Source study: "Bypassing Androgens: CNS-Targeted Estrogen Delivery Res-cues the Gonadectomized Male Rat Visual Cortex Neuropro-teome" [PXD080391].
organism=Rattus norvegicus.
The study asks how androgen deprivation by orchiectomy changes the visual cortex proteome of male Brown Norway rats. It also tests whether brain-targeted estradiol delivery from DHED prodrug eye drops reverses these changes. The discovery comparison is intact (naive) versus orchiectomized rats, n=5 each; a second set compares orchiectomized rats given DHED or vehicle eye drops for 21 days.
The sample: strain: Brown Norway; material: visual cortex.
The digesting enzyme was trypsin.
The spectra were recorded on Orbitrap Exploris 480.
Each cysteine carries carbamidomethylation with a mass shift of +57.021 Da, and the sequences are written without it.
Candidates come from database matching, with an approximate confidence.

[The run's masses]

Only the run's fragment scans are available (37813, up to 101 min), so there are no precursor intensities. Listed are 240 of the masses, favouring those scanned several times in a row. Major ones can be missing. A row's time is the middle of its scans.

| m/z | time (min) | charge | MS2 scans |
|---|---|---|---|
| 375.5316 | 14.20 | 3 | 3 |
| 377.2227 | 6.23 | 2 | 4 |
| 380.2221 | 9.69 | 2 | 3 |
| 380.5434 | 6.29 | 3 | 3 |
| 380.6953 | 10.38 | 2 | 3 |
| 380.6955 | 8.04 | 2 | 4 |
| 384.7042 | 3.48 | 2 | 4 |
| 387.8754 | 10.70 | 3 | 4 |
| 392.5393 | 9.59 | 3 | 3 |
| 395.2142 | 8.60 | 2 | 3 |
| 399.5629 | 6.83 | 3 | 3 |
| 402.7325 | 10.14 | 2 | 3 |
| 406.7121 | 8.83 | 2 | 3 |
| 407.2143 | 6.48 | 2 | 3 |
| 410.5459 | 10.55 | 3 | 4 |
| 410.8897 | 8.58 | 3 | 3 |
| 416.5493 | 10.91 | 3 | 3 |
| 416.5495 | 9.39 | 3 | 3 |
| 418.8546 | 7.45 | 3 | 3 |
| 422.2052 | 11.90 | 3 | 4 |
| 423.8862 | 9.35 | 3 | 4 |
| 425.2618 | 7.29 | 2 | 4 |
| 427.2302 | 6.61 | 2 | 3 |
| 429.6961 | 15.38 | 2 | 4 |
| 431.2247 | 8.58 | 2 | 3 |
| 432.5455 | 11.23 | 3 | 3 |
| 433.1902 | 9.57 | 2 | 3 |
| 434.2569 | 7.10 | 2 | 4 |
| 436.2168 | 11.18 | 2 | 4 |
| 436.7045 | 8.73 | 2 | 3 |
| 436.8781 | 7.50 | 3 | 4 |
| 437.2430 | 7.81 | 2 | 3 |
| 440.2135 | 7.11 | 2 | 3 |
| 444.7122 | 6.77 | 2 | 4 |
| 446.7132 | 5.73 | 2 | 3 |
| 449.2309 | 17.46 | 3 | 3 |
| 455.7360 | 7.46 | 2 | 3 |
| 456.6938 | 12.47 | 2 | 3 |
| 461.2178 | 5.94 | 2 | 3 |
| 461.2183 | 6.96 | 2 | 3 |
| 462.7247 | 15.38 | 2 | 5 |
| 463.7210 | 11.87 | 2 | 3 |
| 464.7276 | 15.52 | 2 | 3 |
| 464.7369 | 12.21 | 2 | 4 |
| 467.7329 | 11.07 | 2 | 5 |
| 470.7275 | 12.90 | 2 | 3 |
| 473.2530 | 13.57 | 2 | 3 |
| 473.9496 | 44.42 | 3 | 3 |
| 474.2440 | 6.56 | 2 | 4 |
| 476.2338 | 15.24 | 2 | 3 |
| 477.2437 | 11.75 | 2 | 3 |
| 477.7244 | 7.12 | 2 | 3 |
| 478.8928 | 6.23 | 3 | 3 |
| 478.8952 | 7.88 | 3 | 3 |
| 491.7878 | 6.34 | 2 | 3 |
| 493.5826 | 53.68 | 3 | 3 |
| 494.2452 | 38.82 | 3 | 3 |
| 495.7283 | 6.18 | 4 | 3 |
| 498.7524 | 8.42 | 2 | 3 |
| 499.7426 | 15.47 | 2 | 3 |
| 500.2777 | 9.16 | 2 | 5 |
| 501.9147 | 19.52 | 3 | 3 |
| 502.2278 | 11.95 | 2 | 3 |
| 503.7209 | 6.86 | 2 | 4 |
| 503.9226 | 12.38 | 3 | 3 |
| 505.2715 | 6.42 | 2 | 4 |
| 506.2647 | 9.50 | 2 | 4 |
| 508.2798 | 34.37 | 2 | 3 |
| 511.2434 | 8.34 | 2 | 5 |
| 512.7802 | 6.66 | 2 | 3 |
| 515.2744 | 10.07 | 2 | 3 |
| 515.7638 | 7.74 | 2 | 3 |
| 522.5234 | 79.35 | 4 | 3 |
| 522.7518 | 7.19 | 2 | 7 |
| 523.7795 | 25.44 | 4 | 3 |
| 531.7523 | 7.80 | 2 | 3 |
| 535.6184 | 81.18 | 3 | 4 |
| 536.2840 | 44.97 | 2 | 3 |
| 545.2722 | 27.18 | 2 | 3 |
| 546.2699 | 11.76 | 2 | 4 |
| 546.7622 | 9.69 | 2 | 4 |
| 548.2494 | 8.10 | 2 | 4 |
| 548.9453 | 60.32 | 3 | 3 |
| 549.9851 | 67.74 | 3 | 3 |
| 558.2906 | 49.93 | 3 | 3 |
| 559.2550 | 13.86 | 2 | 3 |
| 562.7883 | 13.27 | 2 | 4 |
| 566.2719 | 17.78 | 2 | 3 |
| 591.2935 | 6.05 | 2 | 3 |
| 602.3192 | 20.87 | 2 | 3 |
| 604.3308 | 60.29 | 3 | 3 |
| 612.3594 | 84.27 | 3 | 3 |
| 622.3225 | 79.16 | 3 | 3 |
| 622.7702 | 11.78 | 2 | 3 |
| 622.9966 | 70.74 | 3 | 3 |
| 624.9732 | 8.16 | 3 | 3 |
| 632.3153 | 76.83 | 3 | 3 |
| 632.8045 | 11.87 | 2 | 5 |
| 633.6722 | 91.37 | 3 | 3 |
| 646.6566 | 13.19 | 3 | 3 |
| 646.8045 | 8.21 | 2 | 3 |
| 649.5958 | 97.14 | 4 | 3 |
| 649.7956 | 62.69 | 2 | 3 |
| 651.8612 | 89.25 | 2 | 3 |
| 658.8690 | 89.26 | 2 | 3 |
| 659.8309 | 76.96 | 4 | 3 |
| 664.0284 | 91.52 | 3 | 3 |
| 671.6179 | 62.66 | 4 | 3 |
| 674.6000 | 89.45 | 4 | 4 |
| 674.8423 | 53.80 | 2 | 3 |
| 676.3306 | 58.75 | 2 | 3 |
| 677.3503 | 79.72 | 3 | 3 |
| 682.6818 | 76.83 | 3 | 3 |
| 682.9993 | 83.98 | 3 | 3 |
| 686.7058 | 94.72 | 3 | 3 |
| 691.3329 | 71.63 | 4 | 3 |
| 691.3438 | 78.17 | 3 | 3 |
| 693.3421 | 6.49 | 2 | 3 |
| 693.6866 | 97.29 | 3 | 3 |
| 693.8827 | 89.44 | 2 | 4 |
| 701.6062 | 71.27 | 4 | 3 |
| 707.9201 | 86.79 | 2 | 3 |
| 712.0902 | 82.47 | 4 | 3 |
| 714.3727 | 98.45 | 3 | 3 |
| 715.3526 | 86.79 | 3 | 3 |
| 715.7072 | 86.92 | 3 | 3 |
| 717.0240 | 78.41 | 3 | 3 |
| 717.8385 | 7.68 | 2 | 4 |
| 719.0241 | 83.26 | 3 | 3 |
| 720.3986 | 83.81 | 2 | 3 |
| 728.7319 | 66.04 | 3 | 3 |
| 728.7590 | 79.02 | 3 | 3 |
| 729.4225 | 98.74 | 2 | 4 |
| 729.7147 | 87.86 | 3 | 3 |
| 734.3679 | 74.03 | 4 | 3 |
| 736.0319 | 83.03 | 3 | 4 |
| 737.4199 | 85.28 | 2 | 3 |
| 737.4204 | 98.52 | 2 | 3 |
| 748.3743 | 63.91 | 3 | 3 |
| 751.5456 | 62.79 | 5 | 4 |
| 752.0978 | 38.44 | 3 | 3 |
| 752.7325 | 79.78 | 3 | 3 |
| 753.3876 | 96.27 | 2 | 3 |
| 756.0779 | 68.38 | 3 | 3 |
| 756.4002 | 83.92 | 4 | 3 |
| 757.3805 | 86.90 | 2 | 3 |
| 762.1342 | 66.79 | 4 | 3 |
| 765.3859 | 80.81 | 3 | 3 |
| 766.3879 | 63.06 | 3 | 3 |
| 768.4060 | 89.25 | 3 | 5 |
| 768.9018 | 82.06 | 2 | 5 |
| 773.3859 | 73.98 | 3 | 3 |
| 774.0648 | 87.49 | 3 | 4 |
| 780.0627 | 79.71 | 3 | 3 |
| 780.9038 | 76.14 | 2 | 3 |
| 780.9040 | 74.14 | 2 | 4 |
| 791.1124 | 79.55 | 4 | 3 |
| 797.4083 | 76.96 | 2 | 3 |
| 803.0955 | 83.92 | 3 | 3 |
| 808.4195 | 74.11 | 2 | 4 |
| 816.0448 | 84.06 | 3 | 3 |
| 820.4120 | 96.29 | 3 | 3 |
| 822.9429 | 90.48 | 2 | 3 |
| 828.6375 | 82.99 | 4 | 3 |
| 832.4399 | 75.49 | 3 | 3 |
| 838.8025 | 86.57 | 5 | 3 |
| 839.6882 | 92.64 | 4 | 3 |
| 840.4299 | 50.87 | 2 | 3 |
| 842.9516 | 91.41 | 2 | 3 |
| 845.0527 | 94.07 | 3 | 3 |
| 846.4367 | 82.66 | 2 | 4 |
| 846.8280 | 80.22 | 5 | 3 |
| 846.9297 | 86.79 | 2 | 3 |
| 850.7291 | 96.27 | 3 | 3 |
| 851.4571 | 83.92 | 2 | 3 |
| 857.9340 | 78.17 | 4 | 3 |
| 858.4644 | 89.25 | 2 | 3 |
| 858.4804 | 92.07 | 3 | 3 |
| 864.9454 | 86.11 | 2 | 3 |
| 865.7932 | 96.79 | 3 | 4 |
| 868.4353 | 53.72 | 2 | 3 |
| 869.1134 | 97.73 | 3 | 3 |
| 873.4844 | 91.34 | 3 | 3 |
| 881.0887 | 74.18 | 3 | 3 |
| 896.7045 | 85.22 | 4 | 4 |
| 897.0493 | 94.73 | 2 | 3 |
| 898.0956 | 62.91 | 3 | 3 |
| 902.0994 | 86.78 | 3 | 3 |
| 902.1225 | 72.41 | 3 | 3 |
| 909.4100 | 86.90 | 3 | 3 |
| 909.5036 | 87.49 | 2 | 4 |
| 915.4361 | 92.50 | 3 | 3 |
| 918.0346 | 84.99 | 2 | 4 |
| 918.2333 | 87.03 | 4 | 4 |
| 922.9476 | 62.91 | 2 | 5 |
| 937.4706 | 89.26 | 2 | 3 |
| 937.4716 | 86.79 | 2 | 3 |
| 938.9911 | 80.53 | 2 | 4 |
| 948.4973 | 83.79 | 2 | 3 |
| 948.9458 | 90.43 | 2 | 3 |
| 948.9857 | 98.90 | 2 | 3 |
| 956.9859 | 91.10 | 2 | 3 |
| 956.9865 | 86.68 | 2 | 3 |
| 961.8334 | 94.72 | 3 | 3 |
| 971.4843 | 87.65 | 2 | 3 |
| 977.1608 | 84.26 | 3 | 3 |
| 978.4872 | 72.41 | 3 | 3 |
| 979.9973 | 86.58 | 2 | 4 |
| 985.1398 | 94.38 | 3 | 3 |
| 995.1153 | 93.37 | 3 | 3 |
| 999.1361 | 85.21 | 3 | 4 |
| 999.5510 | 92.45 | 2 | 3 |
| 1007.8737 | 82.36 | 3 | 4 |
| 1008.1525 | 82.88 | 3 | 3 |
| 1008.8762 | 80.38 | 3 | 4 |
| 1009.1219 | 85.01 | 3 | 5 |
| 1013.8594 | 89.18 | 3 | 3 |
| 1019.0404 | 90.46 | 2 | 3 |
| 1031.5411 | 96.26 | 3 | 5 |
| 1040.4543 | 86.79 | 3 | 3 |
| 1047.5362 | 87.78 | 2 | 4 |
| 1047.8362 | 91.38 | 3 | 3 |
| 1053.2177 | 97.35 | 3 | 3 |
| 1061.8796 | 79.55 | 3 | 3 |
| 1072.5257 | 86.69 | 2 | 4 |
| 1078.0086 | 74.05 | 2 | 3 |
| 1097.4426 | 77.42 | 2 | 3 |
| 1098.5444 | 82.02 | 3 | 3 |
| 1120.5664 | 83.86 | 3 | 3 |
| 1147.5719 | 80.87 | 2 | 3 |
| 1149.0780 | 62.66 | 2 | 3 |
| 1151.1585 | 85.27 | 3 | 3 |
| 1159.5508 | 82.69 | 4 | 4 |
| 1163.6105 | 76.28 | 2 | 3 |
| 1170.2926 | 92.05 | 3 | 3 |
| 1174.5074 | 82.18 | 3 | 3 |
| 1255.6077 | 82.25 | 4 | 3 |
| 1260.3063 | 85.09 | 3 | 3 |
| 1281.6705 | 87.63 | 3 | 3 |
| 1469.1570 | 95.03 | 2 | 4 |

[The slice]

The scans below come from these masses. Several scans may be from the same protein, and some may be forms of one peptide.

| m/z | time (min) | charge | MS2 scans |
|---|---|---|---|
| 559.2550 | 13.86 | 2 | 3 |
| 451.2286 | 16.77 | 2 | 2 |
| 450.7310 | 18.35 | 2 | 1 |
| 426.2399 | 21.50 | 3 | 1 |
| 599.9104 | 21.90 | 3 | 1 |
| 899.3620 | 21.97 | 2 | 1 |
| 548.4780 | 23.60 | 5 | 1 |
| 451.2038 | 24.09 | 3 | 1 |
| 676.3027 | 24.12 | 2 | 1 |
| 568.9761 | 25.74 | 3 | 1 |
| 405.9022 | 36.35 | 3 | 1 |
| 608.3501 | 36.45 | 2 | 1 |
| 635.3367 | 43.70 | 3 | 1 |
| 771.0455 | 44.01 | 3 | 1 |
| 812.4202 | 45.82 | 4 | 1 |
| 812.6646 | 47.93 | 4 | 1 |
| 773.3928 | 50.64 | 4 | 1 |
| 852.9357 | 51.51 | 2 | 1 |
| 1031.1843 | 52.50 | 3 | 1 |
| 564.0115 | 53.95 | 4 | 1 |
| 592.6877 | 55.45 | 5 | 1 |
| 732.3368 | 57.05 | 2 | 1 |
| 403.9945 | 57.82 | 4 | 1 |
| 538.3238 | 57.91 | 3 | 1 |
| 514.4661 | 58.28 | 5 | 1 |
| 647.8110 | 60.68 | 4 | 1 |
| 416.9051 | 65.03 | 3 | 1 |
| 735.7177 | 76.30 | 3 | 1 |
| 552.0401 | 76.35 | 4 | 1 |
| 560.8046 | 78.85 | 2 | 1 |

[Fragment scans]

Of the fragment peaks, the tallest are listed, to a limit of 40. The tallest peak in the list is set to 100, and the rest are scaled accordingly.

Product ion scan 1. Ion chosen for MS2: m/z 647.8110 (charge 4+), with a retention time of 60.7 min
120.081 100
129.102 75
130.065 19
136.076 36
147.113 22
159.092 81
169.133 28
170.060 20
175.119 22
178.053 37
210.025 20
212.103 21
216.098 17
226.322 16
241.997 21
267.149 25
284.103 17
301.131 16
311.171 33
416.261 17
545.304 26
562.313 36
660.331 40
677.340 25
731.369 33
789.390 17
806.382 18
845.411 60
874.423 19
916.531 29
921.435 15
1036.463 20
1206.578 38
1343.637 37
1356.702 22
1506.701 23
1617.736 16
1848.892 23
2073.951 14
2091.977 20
Candidate: NPVWNETLQYHGITEEDMQRK, probability 99%
Peak assignments: y1-H2O+ at 129.102, Imm-Y at 136.076, y1+ at 147.113, Imm-W at 159.092, b2+ at 212.103, internal WN at 301.131, b3+ at 311.171, y4+ at 562.313, y5+ at 677.340, y6+ at 806.382, y14++ at 874.423, y8+ at 1036.463, y10+ at 1206.578, y11+ at 1343.637, y12+ at 1506.701, y13-NH3+ at 1617.736, y15+ at 1848.892, y17-H2O+ at 2073.951, y17+ at 2091.977

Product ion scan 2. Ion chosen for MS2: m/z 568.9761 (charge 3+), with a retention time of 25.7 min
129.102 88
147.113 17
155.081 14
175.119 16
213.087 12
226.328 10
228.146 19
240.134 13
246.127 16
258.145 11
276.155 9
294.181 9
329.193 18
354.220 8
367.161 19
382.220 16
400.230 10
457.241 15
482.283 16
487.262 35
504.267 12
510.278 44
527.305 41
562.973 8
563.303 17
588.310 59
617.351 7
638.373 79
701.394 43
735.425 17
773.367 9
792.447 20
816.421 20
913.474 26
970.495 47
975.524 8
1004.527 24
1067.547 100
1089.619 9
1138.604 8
Candidate: RAPGQKPGPDLTSAPGR, probability 99%
Peak assignments: internal PG at 155.081, y1+ at 175.119, internal PD at 213.087, b2+ at 228.146, y3+ at 329.193, internal PGPD at 367.161, b4+ at 382.220, y4+ at 400.230, y9++ at 457.241, a5+ at 482.283, y5+ at 487.262, b5+ at 510.278, precursor-H2O+++ at 562.973, precursor-NH3+++ at 563.303, y6+ at 588.310, b6+ at 638.373, y7+ at 701.394, b7+ at 735.425, b8+ at 792.447, y8+ at 816.421, y9+ at 913.474, y10+ at 970.495, b10+ at 1004.527, y11+ at 1067.547

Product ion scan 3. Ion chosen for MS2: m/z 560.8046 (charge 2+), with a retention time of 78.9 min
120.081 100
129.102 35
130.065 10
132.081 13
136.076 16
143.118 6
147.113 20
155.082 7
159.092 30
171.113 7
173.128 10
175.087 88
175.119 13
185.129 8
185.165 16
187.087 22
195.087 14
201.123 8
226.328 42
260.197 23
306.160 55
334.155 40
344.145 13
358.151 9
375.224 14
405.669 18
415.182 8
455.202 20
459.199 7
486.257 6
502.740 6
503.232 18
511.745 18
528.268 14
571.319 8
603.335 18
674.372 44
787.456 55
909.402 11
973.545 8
Candidate: FWLAVEDLK, probability 99%
Peak assignments: Imm-F at 120.081, y1-H2O+ at 129.102, internal AV-CO at 143.118, y1+ at 147.113, Imm-W at 159.092, internal AV at 171.113, internal LA at 185.129, y2+ at 260.197, a2+ at 306.160, b2+ at 334.155, internal VED at 344.145, y3+ at 375.224, internal AVED at 415.182, y4-H2O+ at 486.257, y5+ at 603.335, y6+ at 674.372, y7+ at 787.456, y8+ at 973.545

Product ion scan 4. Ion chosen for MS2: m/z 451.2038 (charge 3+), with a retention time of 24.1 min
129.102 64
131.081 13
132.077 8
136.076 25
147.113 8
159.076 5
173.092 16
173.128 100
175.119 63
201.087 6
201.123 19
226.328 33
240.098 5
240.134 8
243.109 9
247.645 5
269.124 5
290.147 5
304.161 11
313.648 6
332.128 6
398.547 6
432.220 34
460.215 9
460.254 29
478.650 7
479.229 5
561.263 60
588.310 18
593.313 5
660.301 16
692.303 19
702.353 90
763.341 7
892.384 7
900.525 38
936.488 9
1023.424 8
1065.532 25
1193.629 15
Candidate: AEKMEAMEQER, probability 99%
Peak assignments: a2+ at 173.092, y1+ at 175.119, b2+ at 201.087, y2+ at 304.161, internal MEA at 332.128, y3+ at 432.220, y4+ at 561.263, b6+ at 660.301, y5+ at 692.303, y6+ at 763.341, y7+ at 892.384, y8+ at 1023.424

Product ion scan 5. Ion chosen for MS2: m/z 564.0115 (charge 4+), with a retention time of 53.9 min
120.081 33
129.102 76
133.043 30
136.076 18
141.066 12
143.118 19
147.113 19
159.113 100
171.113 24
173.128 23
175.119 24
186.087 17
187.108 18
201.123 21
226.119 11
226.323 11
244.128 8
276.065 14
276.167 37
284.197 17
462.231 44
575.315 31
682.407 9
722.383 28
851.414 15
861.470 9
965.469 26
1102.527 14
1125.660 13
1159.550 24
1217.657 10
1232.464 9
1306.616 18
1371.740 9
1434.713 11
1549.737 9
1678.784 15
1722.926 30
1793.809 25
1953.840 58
Candidate: ISVCDEDKFGHNEFIGETR, probability 99%
Peak assignments: Imm-F at 120.081, Imm-C(cam) at 133.043, internal IG-CO at 143.118, internal SV-CO at 159.113, internal IG at 171.113, a2+ at 173.128, y1+ at 175.119, internal SV at 187.108, b2+ at 201.123, internal DK at 244.128, internal CD at 276.065, y2+ at 276.167, y4+ at 462.231, y5+ at 575.315, y6+ at 722.383, y8+ at 965.469, y9+ at 1102.527, y10+ at 1159.550, y11+ at 1306.616, y12+ at 1434.713, y13+ at 1549.737, y14+ at 1678.784, y15+ at 1793.809, y16+ at 1953.840

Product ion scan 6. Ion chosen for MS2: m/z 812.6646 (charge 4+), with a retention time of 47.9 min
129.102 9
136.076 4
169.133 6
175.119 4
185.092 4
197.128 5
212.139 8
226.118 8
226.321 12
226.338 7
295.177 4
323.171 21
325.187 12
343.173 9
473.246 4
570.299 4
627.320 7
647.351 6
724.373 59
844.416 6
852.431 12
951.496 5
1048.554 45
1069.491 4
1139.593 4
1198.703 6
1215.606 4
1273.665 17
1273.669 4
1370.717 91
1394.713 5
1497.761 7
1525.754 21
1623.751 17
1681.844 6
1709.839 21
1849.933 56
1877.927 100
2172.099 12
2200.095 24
Candidate: RAN(+0.98)SVQASRPAPASMPSPAPPQPVQPGPPGGSR, probability 60%; R(+0.98)ANSVQASRPAPASMPSPAPPQPVQPGPPGGSR, probability 25%; none of these, probability 15%
Peak assignments (first sequence): internal PV-CO at 169.133, y1+ at 175.119, internal PS at 185.092, internal PV at 197.128, internal PQ at 226.118, internal PPQ at 323.171, internal QPV at 325.187, b3+ at 343.173, y5+ at 473.246, y6+ at 570.299, y7+ at 627.320, internal PPQPVQ at 647.351, y8+ at 724.373, y9+ at 852.431, y10+ at 951.496, y11+ at 1048.554, b11+ at 1139.593, y13+ at 1273.665, y14+ at 1370.717, b14+ at 1394.713, a15+ at 1497.761, b15+ at 1525.754, a17+ at 1681.844, b17+ at 1709.839, a19+ at 1849.933, b19+ at 1877.927, a22+ at 2172.099, b22+ at 2200.095

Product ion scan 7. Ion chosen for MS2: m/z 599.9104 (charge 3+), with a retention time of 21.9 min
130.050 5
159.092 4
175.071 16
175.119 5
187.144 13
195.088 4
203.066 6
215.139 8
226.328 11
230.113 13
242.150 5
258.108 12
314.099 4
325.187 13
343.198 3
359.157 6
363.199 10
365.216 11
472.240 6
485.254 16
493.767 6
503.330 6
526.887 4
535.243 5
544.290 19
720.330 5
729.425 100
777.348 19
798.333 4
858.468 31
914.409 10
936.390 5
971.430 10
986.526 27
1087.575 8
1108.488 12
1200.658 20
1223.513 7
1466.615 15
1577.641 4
Candidate: DSEGWDHGHGGGAGDTSR, probability 99%
Peak assignments: Imm-W at 159.092, a2+ at 175.071, y1+ at 175.119, b2+ at 203.066, b3-H2O+ at 314.099, y3+ at 363.199, y5+ at 535.243, y8+ at 720.330, y9+ at 777.348, y16++ at 798.333, y10+ at 914.409, y11+ at 971.430, y12+ at 1108.488, y13+ at 1223.513, y15+ at 1466.615, y16-H2O+ at 1577.641
Further peaks fit a co-eluting peptide: LTQEPESIRK/2 at m/z 600.83, with b2+ at 215.139, b3+ at 343.198, b4+ at 472.240, y4+ at 503.330, y6+ at 729.425, y7+ at 858.468, y8+ at 986.526, y9+ at 1087.575

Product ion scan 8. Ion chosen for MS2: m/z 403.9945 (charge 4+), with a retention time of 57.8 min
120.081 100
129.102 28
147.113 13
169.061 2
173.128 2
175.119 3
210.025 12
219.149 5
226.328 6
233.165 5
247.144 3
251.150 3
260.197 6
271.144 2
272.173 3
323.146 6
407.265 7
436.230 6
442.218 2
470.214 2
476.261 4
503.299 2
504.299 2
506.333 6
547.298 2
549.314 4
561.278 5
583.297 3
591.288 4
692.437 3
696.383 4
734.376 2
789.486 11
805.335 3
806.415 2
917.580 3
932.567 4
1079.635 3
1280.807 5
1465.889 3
Candidate: FGQHLIKPSVVFLK, probability 99%
Peak assignments: Imm-F at 120.081, y1-H2O+ at 129.102, y1+ at 147.113, internal VF-CO at 219.149, internal VF at 247.144, internal HL at 251.150, y2+ at 260.197, internal GQH at 323.146, y3+ at 407.265, internal GQHL at 436.230, a4+ at 442.218, b4+ at 470.214, y4+ at 506.333, b5+ at 583.297, y6+ at 692.437, b6+ at 696.383, y7+ at 789.486, y8+ at 917.580, y11+ at 1280.807, y13+ at 1465.889

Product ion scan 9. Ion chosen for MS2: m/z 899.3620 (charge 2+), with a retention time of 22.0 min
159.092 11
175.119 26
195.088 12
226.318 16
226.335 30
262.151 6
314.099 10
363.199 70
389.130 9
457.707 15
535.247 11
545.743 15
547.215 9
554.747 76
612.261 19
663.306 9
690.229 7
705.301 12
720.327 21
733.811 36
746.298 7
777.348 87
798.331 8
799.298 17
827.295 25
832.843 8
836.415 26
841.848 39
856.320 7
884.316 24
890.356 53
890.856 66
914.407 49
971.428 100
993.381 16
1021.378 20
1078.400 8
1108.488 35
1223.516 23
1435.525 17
Same neutral mass as scan 7, in a different charge state and at about the same time. Recurring here: scan 7's y5+, y8+, y9+, y10+, y11+, y12+, y13+ and y16++.
Candidate: DSEGWDHGHGGGAGDTSR, probability 99%
Peak assignments: Imm-W at 159.092, y1+ at 175.119, internal HG at 195.088, y2+ at 262.151, b3-H2O+ at 314.099, y3+ at 363.199, b4+ at 389.130, y10++ at 457.707, y5+ at 535.247, y12-H2O++ at 545.743, y12++ at 554.747, y13++ at 612.261, y7+ at 663.306, y14++ at 705.301, y8+ at 720.327, y15++ at 733.811, y9+ at 777.348, y16++ at 798.331, a7+ at 799.298, b7+ at 827.295, y17-H2O++ at 832.843, y17++ at 841.848, a8+ at 856.320, b8+ at 884.316, precursor-H2O++ at 890.356, precursor-NH3++ at 890.856, y10+ at 914.407, y11+ at 971.428, a9+ at 993.381, b9+ at 1021.378, b10+ at 1078.400, y12+ at 1108.488, y13+ at 1223.516, b15+ at 1435.525

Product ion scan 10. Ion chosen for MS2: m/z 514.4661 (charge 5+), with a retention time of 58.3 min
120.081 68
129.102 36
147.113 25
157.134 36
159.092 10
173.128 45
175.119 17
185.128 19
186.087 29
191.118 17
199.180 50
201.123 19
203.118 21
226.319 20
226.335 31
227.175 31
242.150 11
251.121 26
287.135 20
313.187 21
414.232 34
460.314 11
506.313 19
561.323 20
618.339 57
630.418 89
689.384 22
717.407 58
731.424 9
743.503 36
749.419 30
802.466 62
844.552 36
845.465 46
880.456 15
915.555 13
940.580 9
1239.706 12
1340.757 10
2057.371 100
Candidate: AFWDVHRPVPGCVNTTEVDIKK, probability 60%; none of these, probability 40%
Peak assignments: Imm-F at 120.081, y1-H2O+ at 129.102, y1+ at 147.113, Imm-W at 159.092, a2+ at 191.118, y6+ at 731.424
Further peaks fit a co-eluting peptide: LLLQLEATK/2 at m/z 514.82, with b2+ at 227.175, y5+ at 561.323, y6+ at 689.384, y7+ at 802.466, y8+ at 915.555

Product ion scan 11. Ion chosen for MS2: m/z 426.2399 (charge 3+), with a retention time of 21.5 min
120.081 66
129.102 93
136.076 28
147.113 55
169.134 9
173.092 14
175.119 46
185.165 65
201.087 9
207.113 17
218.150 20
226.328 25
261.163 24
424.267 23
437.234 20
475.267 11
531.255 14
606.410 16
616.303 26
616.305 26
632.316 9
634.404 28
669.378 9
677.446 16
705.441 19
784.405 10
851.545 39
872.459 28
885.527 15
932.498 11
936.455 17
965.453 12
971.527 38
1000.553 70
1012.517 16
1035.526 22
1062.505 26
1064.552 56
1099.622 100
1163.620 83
Candidate: LVDRLETM(+15.99)RK, probability 90%
Peak assignments: y1-H2O+ at 129.102, y1+ at 147.113, a2+ at 185.165, y7++ at 475.267, y7-CH4SO+ at 885.527, y7-NH3+ at 932.498, y8-CH4SO+ at 1000.553, y8+ at 1064.552, y9-CH4SO+ at 1099.622, y9+ at 1163.620

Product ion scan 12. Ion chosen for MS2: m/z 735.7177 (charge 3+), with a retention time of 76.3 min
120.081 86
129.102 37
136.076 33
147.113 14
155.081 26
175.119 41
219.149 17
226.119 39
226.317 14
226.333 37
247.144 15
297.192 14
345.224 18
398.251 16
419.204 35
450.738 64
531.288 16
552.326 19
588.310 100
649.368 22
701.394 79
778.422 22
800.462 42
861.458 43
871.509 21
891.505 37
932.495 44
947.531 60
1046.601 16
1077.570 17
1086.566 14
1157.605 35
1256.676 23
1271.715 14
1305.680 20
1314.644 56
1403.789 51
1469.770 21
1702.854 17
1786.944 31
Candidate: FRDLRPDEVADLFQVTQR, probability 90%
Peak assignments: Imm-F at 120.081, y1+ at 175.119, b3+ at 419.204, b7++ at 450.738, y6+ at 778.422, y7+ at 891.505, y9+ at 1077.570, y11+ at 1305.680, b11+ at 1314.644, b14+ at 1702.854, y15+ at 1786.944
Further peaks fit a co-eluting peptide: QRLPGPPDAPGAVFVLGGEGLR/3 at m/z 735.07, with y3+ at 345.224, b3+ at 398.251, y5+ at 531.288, b5+ at 552.326, y6+ at 588.310, y7+ at 701.394, y8+ at 800.462, b8+ at 861.458, b9+ at 932.495, y9+ at 947.531, y10+ at 1046.601, b11+ at 1086.566, b12+ at 1157.605, b13+ at 1256.676, y13+ at 1271.715

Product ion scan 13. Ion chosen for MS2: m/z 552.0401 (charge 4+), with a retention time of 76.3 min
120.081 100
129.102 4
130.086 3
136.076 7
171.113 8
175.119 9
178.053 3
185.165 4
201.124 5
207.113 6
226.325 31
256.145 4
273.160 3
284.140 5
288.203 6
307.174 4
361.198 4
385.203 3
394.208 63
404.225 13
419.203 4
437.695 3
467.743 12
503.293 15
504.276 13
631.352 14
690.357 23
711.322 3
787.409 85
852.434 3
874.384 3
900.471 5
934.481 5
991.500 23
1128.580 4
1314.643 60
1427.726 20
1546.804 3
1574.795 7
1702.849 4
Same neutral mass as scan 12, at another charge and at about the same time. Recurring here: scan 12's b3+, b11+, b14+ and y1+.
Candidate: FRDLRPDEVADLFQVTQR, probability 99%
Peak assignments: Imm-F at 120.081, internal VA at 171.113, y1+ at 175.119, internal VT at 201.124, y5-H2O++ at 307.174, y3+ at 404.225, b3+ at 419.203, y4+ at 503.293, y5+ at 631.352, b7+ at 900.471, b9+ at 1128.580, b11+ at 1314.643, b12+ at 1427.726, a13+ at 1546.804, b13+ at 1574.795, b14+ at 1702.849

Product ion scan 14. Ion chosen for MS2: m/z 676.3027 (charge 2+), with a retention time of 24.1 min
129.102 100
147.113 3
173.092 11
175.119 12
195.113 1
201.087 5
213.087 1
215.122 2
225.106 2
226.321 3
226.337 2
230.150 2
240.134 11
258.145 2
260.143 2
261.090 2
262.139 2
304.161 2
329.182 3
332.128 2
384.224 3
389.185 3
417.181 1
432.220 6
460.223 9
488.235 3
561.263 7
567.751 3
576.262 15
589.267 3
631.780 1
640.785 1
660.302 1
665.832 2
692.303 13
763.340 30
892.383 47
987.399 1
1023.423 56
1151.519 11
The same neutral mass as scan 4, at another charge and at about the same time. Shared peaks include that scan's y1+, y2+, y3+, y4+, y5+, y6+, y7+ and y8+.
Candidate: AEKMEAMEQER, probability 99%
Peak assignments: a2+ at 173.092, y1+ at 175.119, b2+ at 201.087, internal EK-CO at 230.150, internal EK-H2O at 240.134, internal EK at 258.145, internal KM at 260.143, internal ME at 261.090, y2+ at 304.161, b3+ at 329.182, internal MEA at 332.128, internal EKM at 389.185, y3+ at 432.220, b4+ at 460.223, y4+ at 561.263, y9-NH3++ at 567.751, y9++ at 576.262, b5+ at 589.267, y10-H2O++ at 631.780, y10++ at 640.785, b6+ at 660.302, y5+ at 692.303, y6+ at 763.340, y7+ at 892.383, y8+ at 1023.423, y9+ at 1151.519

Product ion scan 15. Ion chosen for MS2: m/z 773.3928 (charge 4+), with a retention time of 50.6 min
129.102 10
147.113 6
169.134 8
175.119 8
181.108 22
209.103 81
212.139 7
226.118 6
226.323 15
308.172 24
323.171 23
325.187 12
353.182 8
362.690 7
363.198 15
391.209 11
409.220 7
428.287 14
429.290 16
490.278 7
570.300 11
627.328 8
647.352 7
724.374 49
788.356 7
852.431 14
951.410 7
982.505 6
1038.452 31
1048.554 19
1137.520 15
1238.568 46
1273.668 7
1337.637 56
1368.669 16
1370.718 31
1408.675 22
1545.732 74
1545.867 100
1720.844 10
Candidate: ANSVQASRPAPASMPSPAPPQPVQPGPPGGSR, probability 90%
Peak assignments: y1+ at 175.119, internal PPQ at 323.171, internal QPV at 325.187, internal PSPA at 353.182, y8++ at 362.690, y6+ at 570.300, y7+ at 627.328, internal PPQPVQ at 647.352, y8+ at 724.374, y9+ at 852.431, b10+ at 982.505, y11+ at 1048.554, y13+ at 1273.668, b14+ at 1368.669, y14+ at 1370.718, b18+ at 1720.844

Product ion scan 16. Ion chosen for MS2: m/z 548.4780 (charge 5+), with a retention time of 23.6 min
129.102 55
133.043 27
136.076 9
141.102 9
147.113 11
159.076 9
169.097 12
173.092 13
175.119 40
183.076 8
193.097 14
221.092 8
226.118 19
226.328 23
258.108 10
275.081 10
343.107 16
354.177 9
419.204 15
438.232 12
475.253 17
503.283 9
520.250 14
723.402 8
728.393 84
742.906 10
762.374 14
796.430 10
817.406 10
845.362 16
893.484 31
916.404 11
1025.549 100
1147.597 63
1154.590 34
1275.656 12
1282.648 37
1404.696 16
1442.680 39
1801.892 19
Candidate: TKPQQPAGEPATQEQPTPESRHPAR, probability 90%
Peak assignments: y1+ at 175.119, internal PAG at 226.118, internal AGE at 258.108, internal PQQ at 354.177, b4-NH3+ at 438.232, y8++ at 475.253, y6+ at 723.402, y14++ at 817.406, y10+ at 1147.597, y11+ at 1275.656, y12+ at 1404.696, y16+ at 1801.892
Further peaks fit a co-eluting peptide: EACQEPASRPEVNR/3 at m/z 548.26, with y9+ at 1025.549, y10+ at 1154.590, y11+ at 1282.648, y12+ at 1442.680

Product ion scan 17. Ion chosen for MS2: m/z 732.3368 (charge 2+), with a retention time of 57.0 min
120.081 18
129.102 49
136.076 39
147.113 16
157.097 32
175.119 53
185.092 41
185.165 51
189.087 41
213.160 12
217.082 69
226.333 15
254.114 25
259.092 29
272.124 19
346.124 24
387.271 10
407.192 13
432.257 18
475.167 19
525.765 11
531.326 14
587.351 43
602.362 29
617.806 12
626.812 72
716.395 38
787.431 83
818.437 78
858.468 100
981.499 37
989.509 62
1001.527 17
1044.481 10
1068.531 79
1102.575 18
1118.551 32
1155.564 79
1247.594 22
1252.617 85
Candidate: SEEEMAAEAEVLR, probability 99%
Peak assignments: y1+ at 175.119, a2+ at 189.087, b2+ at 217.082, internal AAE-H2O at 254.114, internal AAE at 272.124, b3+ at 346.124, y3+ at 387.271, b4+ at 475.167, y5+ at 587.351, y6+ at 716.395, y7+ at 787.431, y8+ at 858.468, y9+ at 989.509, y10+ at 1118.551, y11+ at 1247.594
Further peaks fit a co-eluting peptide: LVPSSYSEAVASVR/2 at m/z 732.89, with b2+ at 213.160, y4+ at 432.257, y5+ at 531.326, y6+ at 602.362, y8+ at 818.437, y9+ at 981.499, y10+ at 1068.531, y11+ at 1155.564, y12+ at 1252.617

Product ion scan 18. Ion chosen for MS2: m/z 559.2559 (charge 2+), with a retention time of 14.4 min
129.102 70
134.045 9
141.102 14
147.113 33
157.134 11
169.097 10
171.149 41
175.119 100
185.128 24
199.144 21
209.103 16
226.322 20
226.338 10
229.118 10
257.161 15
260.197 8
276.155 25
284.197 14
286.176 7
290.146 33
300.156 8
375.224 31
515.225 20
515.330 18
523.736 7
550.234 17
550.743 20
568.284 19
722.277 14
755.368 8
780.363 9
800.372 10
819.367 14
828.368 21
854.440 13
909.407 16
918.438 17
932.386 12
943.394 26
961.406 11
Candidate: APARGDMEDR, probability 99%
Peak assignments: a2+ at 141.102, b2+ at 169.097, y1+ at 175.119, y2+ at 290.146, y9-NH3++ at 515.225, y9++ at 523.736, y4+ at 550.234, precursor-NH3++ at 550.743, b6+ at 568.284, y6+ at 722.277, a8+ at 800.372, b8+ at 828.368, y8-NH3+ at 932.386, b9+ at 943.394

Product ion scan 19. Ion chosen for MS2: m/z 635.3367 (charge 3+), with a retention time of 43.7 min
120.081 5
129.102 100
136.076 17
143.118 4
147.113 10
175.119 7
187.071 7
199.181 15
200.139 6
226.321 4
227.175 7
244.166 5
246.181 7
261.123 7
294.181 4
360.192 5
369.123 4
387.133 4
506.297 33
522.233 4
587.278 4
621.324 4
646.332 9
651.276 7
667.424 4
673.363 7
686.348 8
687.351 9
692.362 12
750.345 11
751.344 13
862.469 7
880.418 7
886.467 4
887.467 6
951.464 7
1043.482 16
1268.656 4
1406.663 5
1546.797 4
Candidate: AKGLKPMDSNGLADPYVK, probability 90%
Peak assignments: b3-H2O++ at 120.081, y1-H2O+ at 129.102, Imm-Y at 136.076, y1+ at 147.113, b2+ at 200.139, y2+ at 246.181, internal PYV at 360.192, y4+ at 506.297, y5+ at 621.324, y6+ at 692.362, y8+ at 862.469, y13+ at 1406.663

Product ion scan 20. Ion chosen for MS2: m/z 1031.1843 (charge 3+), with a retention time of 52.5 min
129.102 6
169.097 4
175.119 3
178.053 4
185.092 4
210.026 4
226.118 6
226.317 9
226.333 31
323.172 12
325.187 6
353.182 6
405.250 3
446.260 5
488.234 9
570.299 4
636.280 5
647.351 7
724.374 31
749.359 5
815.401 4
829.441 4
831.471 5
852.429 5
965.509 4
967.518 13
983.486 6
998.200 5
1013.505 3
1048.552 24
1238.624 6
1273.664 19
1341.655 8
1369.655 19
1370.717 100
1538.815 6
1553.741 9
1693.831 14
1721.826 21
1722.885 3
Compared with scan 15, this peptide measures about 0.99 Da heavier. The peaks in common include scan 15's y1+, y6+, y8+, y9+, y11+, y13+ and y14+. Moved by the same mass: that scan's b10+ to 983.486, b14+ to 1369.655, b18+ to 1721.826.
Candidate: AN(+0.98)SVQASRPAPASMPSPAPPQPVQPGPPGGSR, probability 70%; ANSVQ(+0.98)ASRPAPASMPSPAPPQPVQPGPPGGSR, probability 15%; none of these, probability 15%
Peak assignments (first sequence): internal PA at 169.097, y1+ at 175.119, internal PS at 185.092, internal PQ at 226.118, internal PPQ at 323.172, internal QPV at 325.187, internal PSPA at 353.182, y6+ at 570.299, internal PPQPVQ at 647.351, y8+ at 724.374, b8+ at 815.401, y9+ at 852.429, b10+ at 983.486, y11+ at 1048.552, y13+ at 1273.664, a14+ at 1341.655, b14+ at 1369.655, y14+ at 1370.717, y16+ at 1538.815, b16+ at 1553.741, a18+ at 1693.831, b18+ at 1721.826, y18+ at 1722.885

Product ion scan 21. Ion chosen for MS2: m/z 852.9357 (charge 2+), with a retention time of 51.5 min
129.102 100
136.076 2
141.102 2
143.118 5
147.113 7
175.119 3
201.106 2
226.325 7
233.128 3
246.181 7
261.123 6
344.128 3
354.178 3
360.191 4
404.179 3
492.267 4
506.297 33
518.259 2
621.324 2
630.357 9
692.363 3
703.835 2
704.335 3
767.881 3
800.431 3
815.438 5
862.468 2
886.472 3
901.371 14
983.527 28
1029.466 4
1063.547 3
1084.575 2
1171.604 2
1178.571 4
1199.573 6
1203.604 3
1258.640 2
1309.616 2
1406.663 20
Against scan 19, the neutral mass is about 199.13 Da lighter. The peaks in common include that scan's y1+, y2+, y4+, y5+, y6+, y8+ and y13+.
Candidate: GLKPMDSNGLADPYVK, probability 99%
Peak assignments: y1-H2O+ at 129.102, Imm-Y at 136.076, a2+ at 143.118, y1+ at 147.113, y2+ at 246.181, internal PMD at 344.128, internal PYV at 360.191, y4+ at 506.297, y5+ at 621.324, y6+ at 692.363, y13++ at 703.835, y13++ isotope at 704.335, y14++ at 767.881, y8+ at 862.468, y10+ at 1063.547, y11+ at 1178.571, b12+ at 1199.573, y12+ at 1309.616, y13+ at 1406.663

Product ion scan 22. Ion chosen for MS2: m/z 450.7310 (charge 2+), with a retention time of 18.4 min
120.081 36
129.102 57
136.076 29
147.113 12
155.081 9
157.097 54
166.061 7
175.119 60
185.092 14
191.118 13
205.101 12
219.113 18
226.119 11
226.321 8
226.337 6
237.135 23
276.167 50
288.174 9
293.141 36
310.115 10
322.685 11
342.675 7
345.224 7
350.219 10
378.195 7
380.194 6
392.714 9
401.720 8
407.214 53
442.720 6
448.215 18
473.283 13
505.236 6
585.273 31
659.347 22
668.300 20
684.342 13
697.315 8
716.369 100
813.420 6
Candidate: SPGGEQGLR, probability 99%
Peak assignments: a2+ at 157.097, y1+ at 175.119, b2+ at 185.092, y3+ at 345.224, y8++ at 407.214, y4+ at 473.283, y6+ at 659.347, y7+ at 716.369, y8+ at 813.420

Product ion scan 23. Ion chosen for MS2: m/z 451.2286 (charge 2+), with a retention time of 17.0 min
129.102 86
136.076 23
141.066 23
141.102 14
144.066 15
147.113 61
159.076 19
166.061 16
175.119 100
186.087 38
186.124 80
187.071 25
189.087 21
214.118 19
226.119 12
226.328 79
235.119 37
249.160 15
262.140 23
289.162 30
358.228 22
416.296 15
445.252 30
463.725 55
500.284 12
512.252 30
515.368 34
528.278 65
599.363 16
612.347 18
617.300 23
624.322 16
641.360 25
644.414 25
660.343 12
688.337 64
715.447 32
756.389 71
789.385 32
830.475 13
Candidate: NVAGDGVNR, probability 99%
Peak assignments: y1+ at 175.119, a2+ at 186.124, b2+ at 214.118, y2+ at 289.162, y4+ at 445.252, y6+ at 617.300, y7+ at 688.337

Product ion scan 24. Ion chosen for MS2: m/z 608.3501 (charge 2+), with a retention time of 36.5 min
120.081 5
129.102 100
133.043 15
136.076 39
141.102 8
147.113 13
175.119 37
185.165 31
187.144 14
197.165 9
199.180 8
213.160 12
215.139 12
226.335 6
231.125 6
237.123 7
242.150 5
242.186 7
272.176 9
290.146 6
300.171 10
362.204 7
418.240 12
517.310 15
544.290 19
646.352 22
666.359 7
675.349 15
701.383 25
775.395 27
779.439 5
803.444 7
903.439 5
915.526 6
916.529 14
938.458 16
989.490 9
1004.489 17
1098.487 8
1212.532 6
Candidate: LWLKPDMGKK, probability 90%
Peak assignments: y1-H2O+ at 129.102, y1+ at 147.113, a2+ at 272.176, b2+ at 300.171, y6+ at 675.349, y7+ at 803.444, y8+ at 916.529

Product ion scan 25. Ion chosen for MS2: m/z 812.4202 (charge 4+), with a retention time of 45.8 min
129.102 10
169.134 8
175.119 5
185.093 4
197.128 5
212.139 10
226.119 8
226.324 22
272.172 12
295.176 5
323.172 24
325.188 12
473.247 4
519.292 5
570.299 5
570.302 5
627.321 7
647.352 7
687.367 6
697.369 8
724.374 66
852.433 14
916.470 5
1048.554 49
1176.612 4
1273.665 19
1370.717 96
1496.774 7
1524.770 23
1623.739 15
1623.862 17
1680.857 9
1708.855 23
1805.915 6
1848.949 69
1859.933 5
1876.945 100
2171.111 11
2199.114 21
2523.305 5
Relative to scan 15, the neutral mass is about 156.11 Da heavier. Shared peaks include that scan's y1+, y6+, y7+, y8+, y9+, y11+, y13+ and y14+. Moved by the same mass: scan 15's b14+ to 1524.770 (b15+ here), b18+ to 1876.945 (b19+ here).
Candidate: RANSVQASRPAPASMPSPAPPQPVQPGPPGGSR, probability 90%
Peak assignments: internal PV-CO at 169.134, y1+ at 175.119, internal PS at 185.093, internal PV at 197.128, internal PQ at 226.119, internal PPQ at 323.172, internal QPV at 325.188, y5+ at 473.247, internal PPQPV at 519.292, y6+ at 570.299, y7+ at 627.321, internal PPQPVQ at 647.352, b14++ at 697.369, y8+ at 724.374, y9+ at 852.433, y11+ at 1048.554, y12+ at 1176.612, y13+ at 1273.665, y14+ at 1370.717, a15+ at 1496.774, b15+ at 1524.770, a17+ at 1680.857, b17+ at 1708.855, b18+ at 1805.915, a19+ at 1848.949, b19-NH3+ at 1859.933, b19+ at 1876.945, a22+ at 2171.111, b22+ at 2199.114, b25+ at 2523.305

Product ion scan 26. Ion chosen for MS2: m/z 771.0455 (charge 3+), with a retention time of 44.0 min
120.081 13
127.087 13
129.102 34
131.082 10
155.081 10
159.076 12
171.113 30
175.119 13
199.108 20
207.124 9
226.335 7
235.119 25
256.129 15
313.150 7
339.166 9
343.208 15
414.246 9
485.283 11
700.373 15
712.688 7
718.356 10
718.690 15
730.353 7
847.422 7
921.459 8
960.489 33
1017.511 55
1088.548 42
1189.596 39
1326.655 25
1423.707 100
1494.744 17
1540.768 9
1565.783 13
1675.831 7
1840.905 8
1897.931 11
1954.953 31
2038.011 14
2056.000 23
Candidate: TGPTGGFQAAPHTAGPYSQAAPAR, probability 99%
Peak assignments: Imm-F at 120.081, internal GP-CO at 127.087, a2+ at 131.082, internal GP at 155.081, b2+ at 159.076, internal PT-CO at 171.113, y1+ at 175.119, internal PT at 199.108, internal PH-CO at 207.124, internal PH at 235.119, b3+ at 256.129, internal GPTG at 313.150, b4-H2O+ at 339.166, y3+ at 343.208, y4+ at 414.246, y5+ at 485.283, y7+ at 700.373, y22+++ at 718.356, y22+++ isotope at 718.690, y17++ at 847.422, y9+ at 960.489, y10+ at 1017.511, y11+ at 1088.548, y12+ at 1189.596, y13+ at 1326.655, y14+ at 1423.707, y15+ at 1494.744, y16+ at 1565.783, y17-H2O+ at 1675.831, y18+ at 1840.905, y19+ at 1897.931, y20+ at 1954.953, y21+ at 2056.000

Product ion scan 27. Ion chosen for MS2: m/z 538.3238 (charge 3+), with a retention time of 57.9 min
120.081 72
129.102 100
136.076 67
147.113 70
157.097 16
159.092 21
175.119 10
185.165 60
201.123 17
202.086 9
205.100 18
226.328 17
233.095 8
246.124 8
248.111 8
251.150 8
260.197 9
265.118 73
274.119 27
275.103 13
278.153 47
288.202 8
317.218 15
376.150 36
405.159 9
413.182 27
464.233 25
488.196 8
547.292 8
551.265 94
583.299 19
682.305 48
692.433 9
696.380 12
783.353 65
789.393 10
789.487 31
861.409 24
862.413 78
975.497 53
Same neutral mass as scan 8, at another charge and at about the same time. Recurring here: that scan's b5+, b6+, y1+, y2+, y6+ and y7+.
Candidate: FGQHLIKPSVVFLK, probability 99%
Peak assignments: Imm-F at 120.081, y1-H2O+ at 129.102, y1+ at 147.113, y2+ at 260.197, b5+ at 583.299, y6+ at 692.433, b6+ at 696.380, y7+ at 789.487
Further peaks fit a co-eluting peptide: EYTMSWMK/2 at m/z 538.23, with y2+ at 278.153, y3+ at 464.233, y4+ at 551.265, y5+ at 682.305, y6+ at 783.353

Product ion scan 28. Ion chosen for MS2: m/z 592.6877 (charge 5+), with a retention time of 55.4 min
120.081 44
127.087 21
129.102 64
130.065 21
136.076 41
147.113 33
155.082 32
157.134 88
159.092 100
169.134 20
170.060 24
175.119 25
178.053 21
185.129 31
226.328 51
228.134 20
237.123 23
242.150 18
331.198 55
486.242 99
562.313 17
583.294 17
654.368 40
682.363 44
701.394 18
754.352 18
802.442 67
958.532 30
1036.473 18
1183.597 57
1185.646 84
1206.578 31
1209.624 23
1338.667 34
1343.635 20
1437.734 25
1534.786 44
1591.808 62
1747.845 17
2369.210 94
Compared with scan 1, this peptide measures about 371.19 Da heavier. Recurring here: scan 1's y1+, y4+, y8+, y10+ and y11+. Shifted by that mass: that scan's b2+ to 583.294 (b5+ here), b3+ to 682.363 (b6+ here).
Candidate: NTRNPVWNETLQYHGITEEDMQRK, probability 90%
Peak assignments: y1-H2O+ at 129.102, Imm-Y at 136.076, y1+ at 147.113, Imm-W at 159.092, b4+ at 486.242, y4+ at 562.313, b5+ at 583.294, a6+ at 654.368, b6+ at 682.363, y8+ at 1036.473, y10+ at 1206.578, y11+ at 1343.635, y14+ at 1747.845

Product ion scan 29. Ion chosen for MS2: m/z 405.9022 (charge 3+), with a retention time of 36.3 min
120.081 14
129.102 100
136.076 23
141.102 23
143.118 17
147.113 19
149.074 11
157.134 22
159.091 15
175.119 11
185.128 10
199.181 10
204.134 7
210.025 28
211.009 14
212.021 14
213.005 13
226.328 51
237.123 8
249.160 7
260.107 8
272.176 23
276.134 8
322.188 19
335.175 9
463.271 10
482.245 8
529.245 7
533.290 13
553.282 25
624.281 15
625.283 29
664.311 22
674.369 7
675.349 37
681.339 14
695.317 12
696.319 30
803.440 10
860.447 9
The same neutral mass as scan 24, at another charge and at about the same time. The peaks in common include that scan's y1+, y6+ and y7+.
Candidate: LWLKPDMGKK, probability 90%
Peak assignments: y1-H2O+ at 129.102, y1+ at 147.113, Imm-W at 159.091, a2+ at 272.176, y4+ at 463.271, y6+ at 675.349, y7+ at 803.440
Further peaks fit a co-eluting peptide: MQAFGMK/2 at m/z 406.69, with b2+ at 260.107, y3+ at 335.175, y4+ at 482.245, y5+ at 553.282, y6+ at 681.339

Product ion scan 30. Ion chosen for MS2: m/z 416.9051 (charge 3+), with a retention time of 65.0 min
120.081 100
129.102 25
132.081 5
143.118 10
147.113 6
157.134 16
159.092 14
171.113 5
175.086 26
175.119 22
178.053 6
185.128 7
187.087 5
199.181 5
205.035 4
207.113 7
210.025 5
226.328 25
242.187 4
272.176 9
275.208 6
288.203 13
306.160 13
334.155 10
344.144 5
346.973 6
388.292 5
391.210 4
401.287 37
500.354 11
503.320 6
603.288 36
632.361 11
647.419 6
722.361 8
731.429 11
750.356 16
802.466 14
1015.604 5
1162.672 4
Relative to scan 3, this peptide measures about 128.10 Da heavier. The peaks in common include that scan's b2+ and y1+. Shifted by that mass: that scan's y2+ to 388.292 (y3+ here), y3+ to 503.320 (y4+ here), y5+ to 731.429 (y6+ here), y6+ to 802.466 (y7+ here).
Candidate: FWLAVEDLKK, probability 99%
Peak assignments: Imm-F at 120.081, y1-H2O+ at 129.102, y1+ at 147.113, Imm-W at 159.092, y2+ at 275.208, a2+ at 306.160, b2+ at 334.155, internal VED at 344.144, y3+ at 388.292, y4+ at 503.320, y5+ at 632.361, y6+ at 731.429, y7+ at 802.466

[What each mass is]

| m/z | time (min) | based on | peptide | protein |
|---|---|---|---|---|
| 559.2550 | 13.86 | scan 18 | APARGDMEDR | Rph3a |
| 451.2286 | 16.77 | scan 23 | NVAGDGVNR | Rph3a |
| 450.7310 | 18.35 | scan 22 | SPGGEQGLR | Rph3a |
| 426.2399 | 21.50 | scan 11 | LVDRLETM(+15.99)RK | Rph3a |
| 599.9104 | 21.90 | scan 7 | DSEGWDHGHGGGAGDTSR | Rph3a |
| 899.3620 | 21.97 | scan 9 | DSEGWDHGHGGGAGDTSR | Rph3a |
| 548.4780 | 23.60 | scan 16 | TKPQQPAGEPATQEQPTPESRHPAR | Rph3a |
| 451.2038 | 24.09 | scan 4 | AEKMEAMEQER | a variant or close relative of Rph3a |
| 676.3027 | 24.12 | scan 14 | AEKMEAMEQER | a variant or close relative of Rph3a |
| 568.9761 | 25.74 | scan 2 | RAPGQKPGPDLTSAPGR | Rph3a |
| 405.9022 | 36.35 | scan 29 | LWLKPDMGKK | Rph3a |
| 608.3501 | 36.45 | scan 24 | LWLKPDMGKK | Rph3a |
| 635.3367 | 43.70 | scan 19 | AKGLKPMDSNGLADPYVK | Rph3a |
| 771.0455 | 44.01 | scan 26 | TGPTGGFQAAPHTAGPYSQAAPAR | Rph3a |
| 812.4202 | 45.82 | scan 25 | RANSVQASRPAPASMPSPAPPQPVQPGPPGGSR | Rph3a |
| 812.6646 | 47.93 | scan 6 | RAN(+0.98)SVQASRPAPASMPSPAPPQPVQPGPPGGSR (site uncertain) | Rph3a |
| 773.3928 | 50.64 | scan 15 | ANSVQASRPAPASMPSPAPPQPVQPGPPGGSR | Rph3a |
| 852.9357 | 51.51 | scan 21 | GLKPMDSNGLADPYVK | Rph3a |
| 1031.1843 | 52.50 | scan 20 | AN(+0.98)SVQASRPAPASMPSPAPPQPVQPGPPGGSR (site uncertain) | Rph3a |
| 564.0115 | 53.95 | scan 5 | ISVCDEDKFGHNEFIGETR | Rph3a |
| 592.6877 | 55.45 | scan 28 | NTRNPVWNETLQYHGITEEDMQRK | Rph3a |
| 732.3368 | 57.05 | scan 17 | SEEEMAAEAEVLR | Fhit |
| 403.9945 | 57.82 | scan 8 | FGQHLIKPSVVFLK | Fhit |
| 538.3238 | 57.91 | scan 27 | FGQHLIKPSVVFLK | Fhit |
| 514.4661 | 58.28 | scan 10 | AFWDVHRPVPGCVNTTEVDIKK (uncertain) | Rgs7, if the peptide is right |
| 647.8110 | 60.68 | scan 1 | NPVWNETLQYHGITEEDMQRK | Rph3a |
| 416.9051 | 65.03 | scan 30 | FWLAVEDLKK | Rgs7 |
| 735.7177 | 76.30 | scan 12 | FRDLRPDEVADLFQVTQR | Fhit |
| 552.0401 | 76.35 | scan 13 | FRDLRPDEVADLFQVTQR | Fhit |
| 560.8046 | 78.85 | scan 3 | FWLAVEDLK | Rgs7 |

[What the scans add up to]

- Scans 1, 2, 4, 5, 6, 7, 9, 11, 14, 15, 16, 18, 19, 20, 21, 22, 23, 24, 25, 26, 28 and 29: 17 peptides of Rabphilin-3A (Rph3a, P47709) or of its close relatives.
- Scans 3 and 30: 2 peptides of Regulator of G-protein signaling 7 (Rgs7, P49803). These scans cover residues 362-371 of its 477 residues. Scan 10 may belong here too.
- Scans 8, 12, 13, 17 and 27: 3 peptides of Bis(5'-adenosyl)-triphosphatase (Fhit, Q9JIX3). These scans cover residues 5-18, 47-64 and 133-145 of its 150 residues.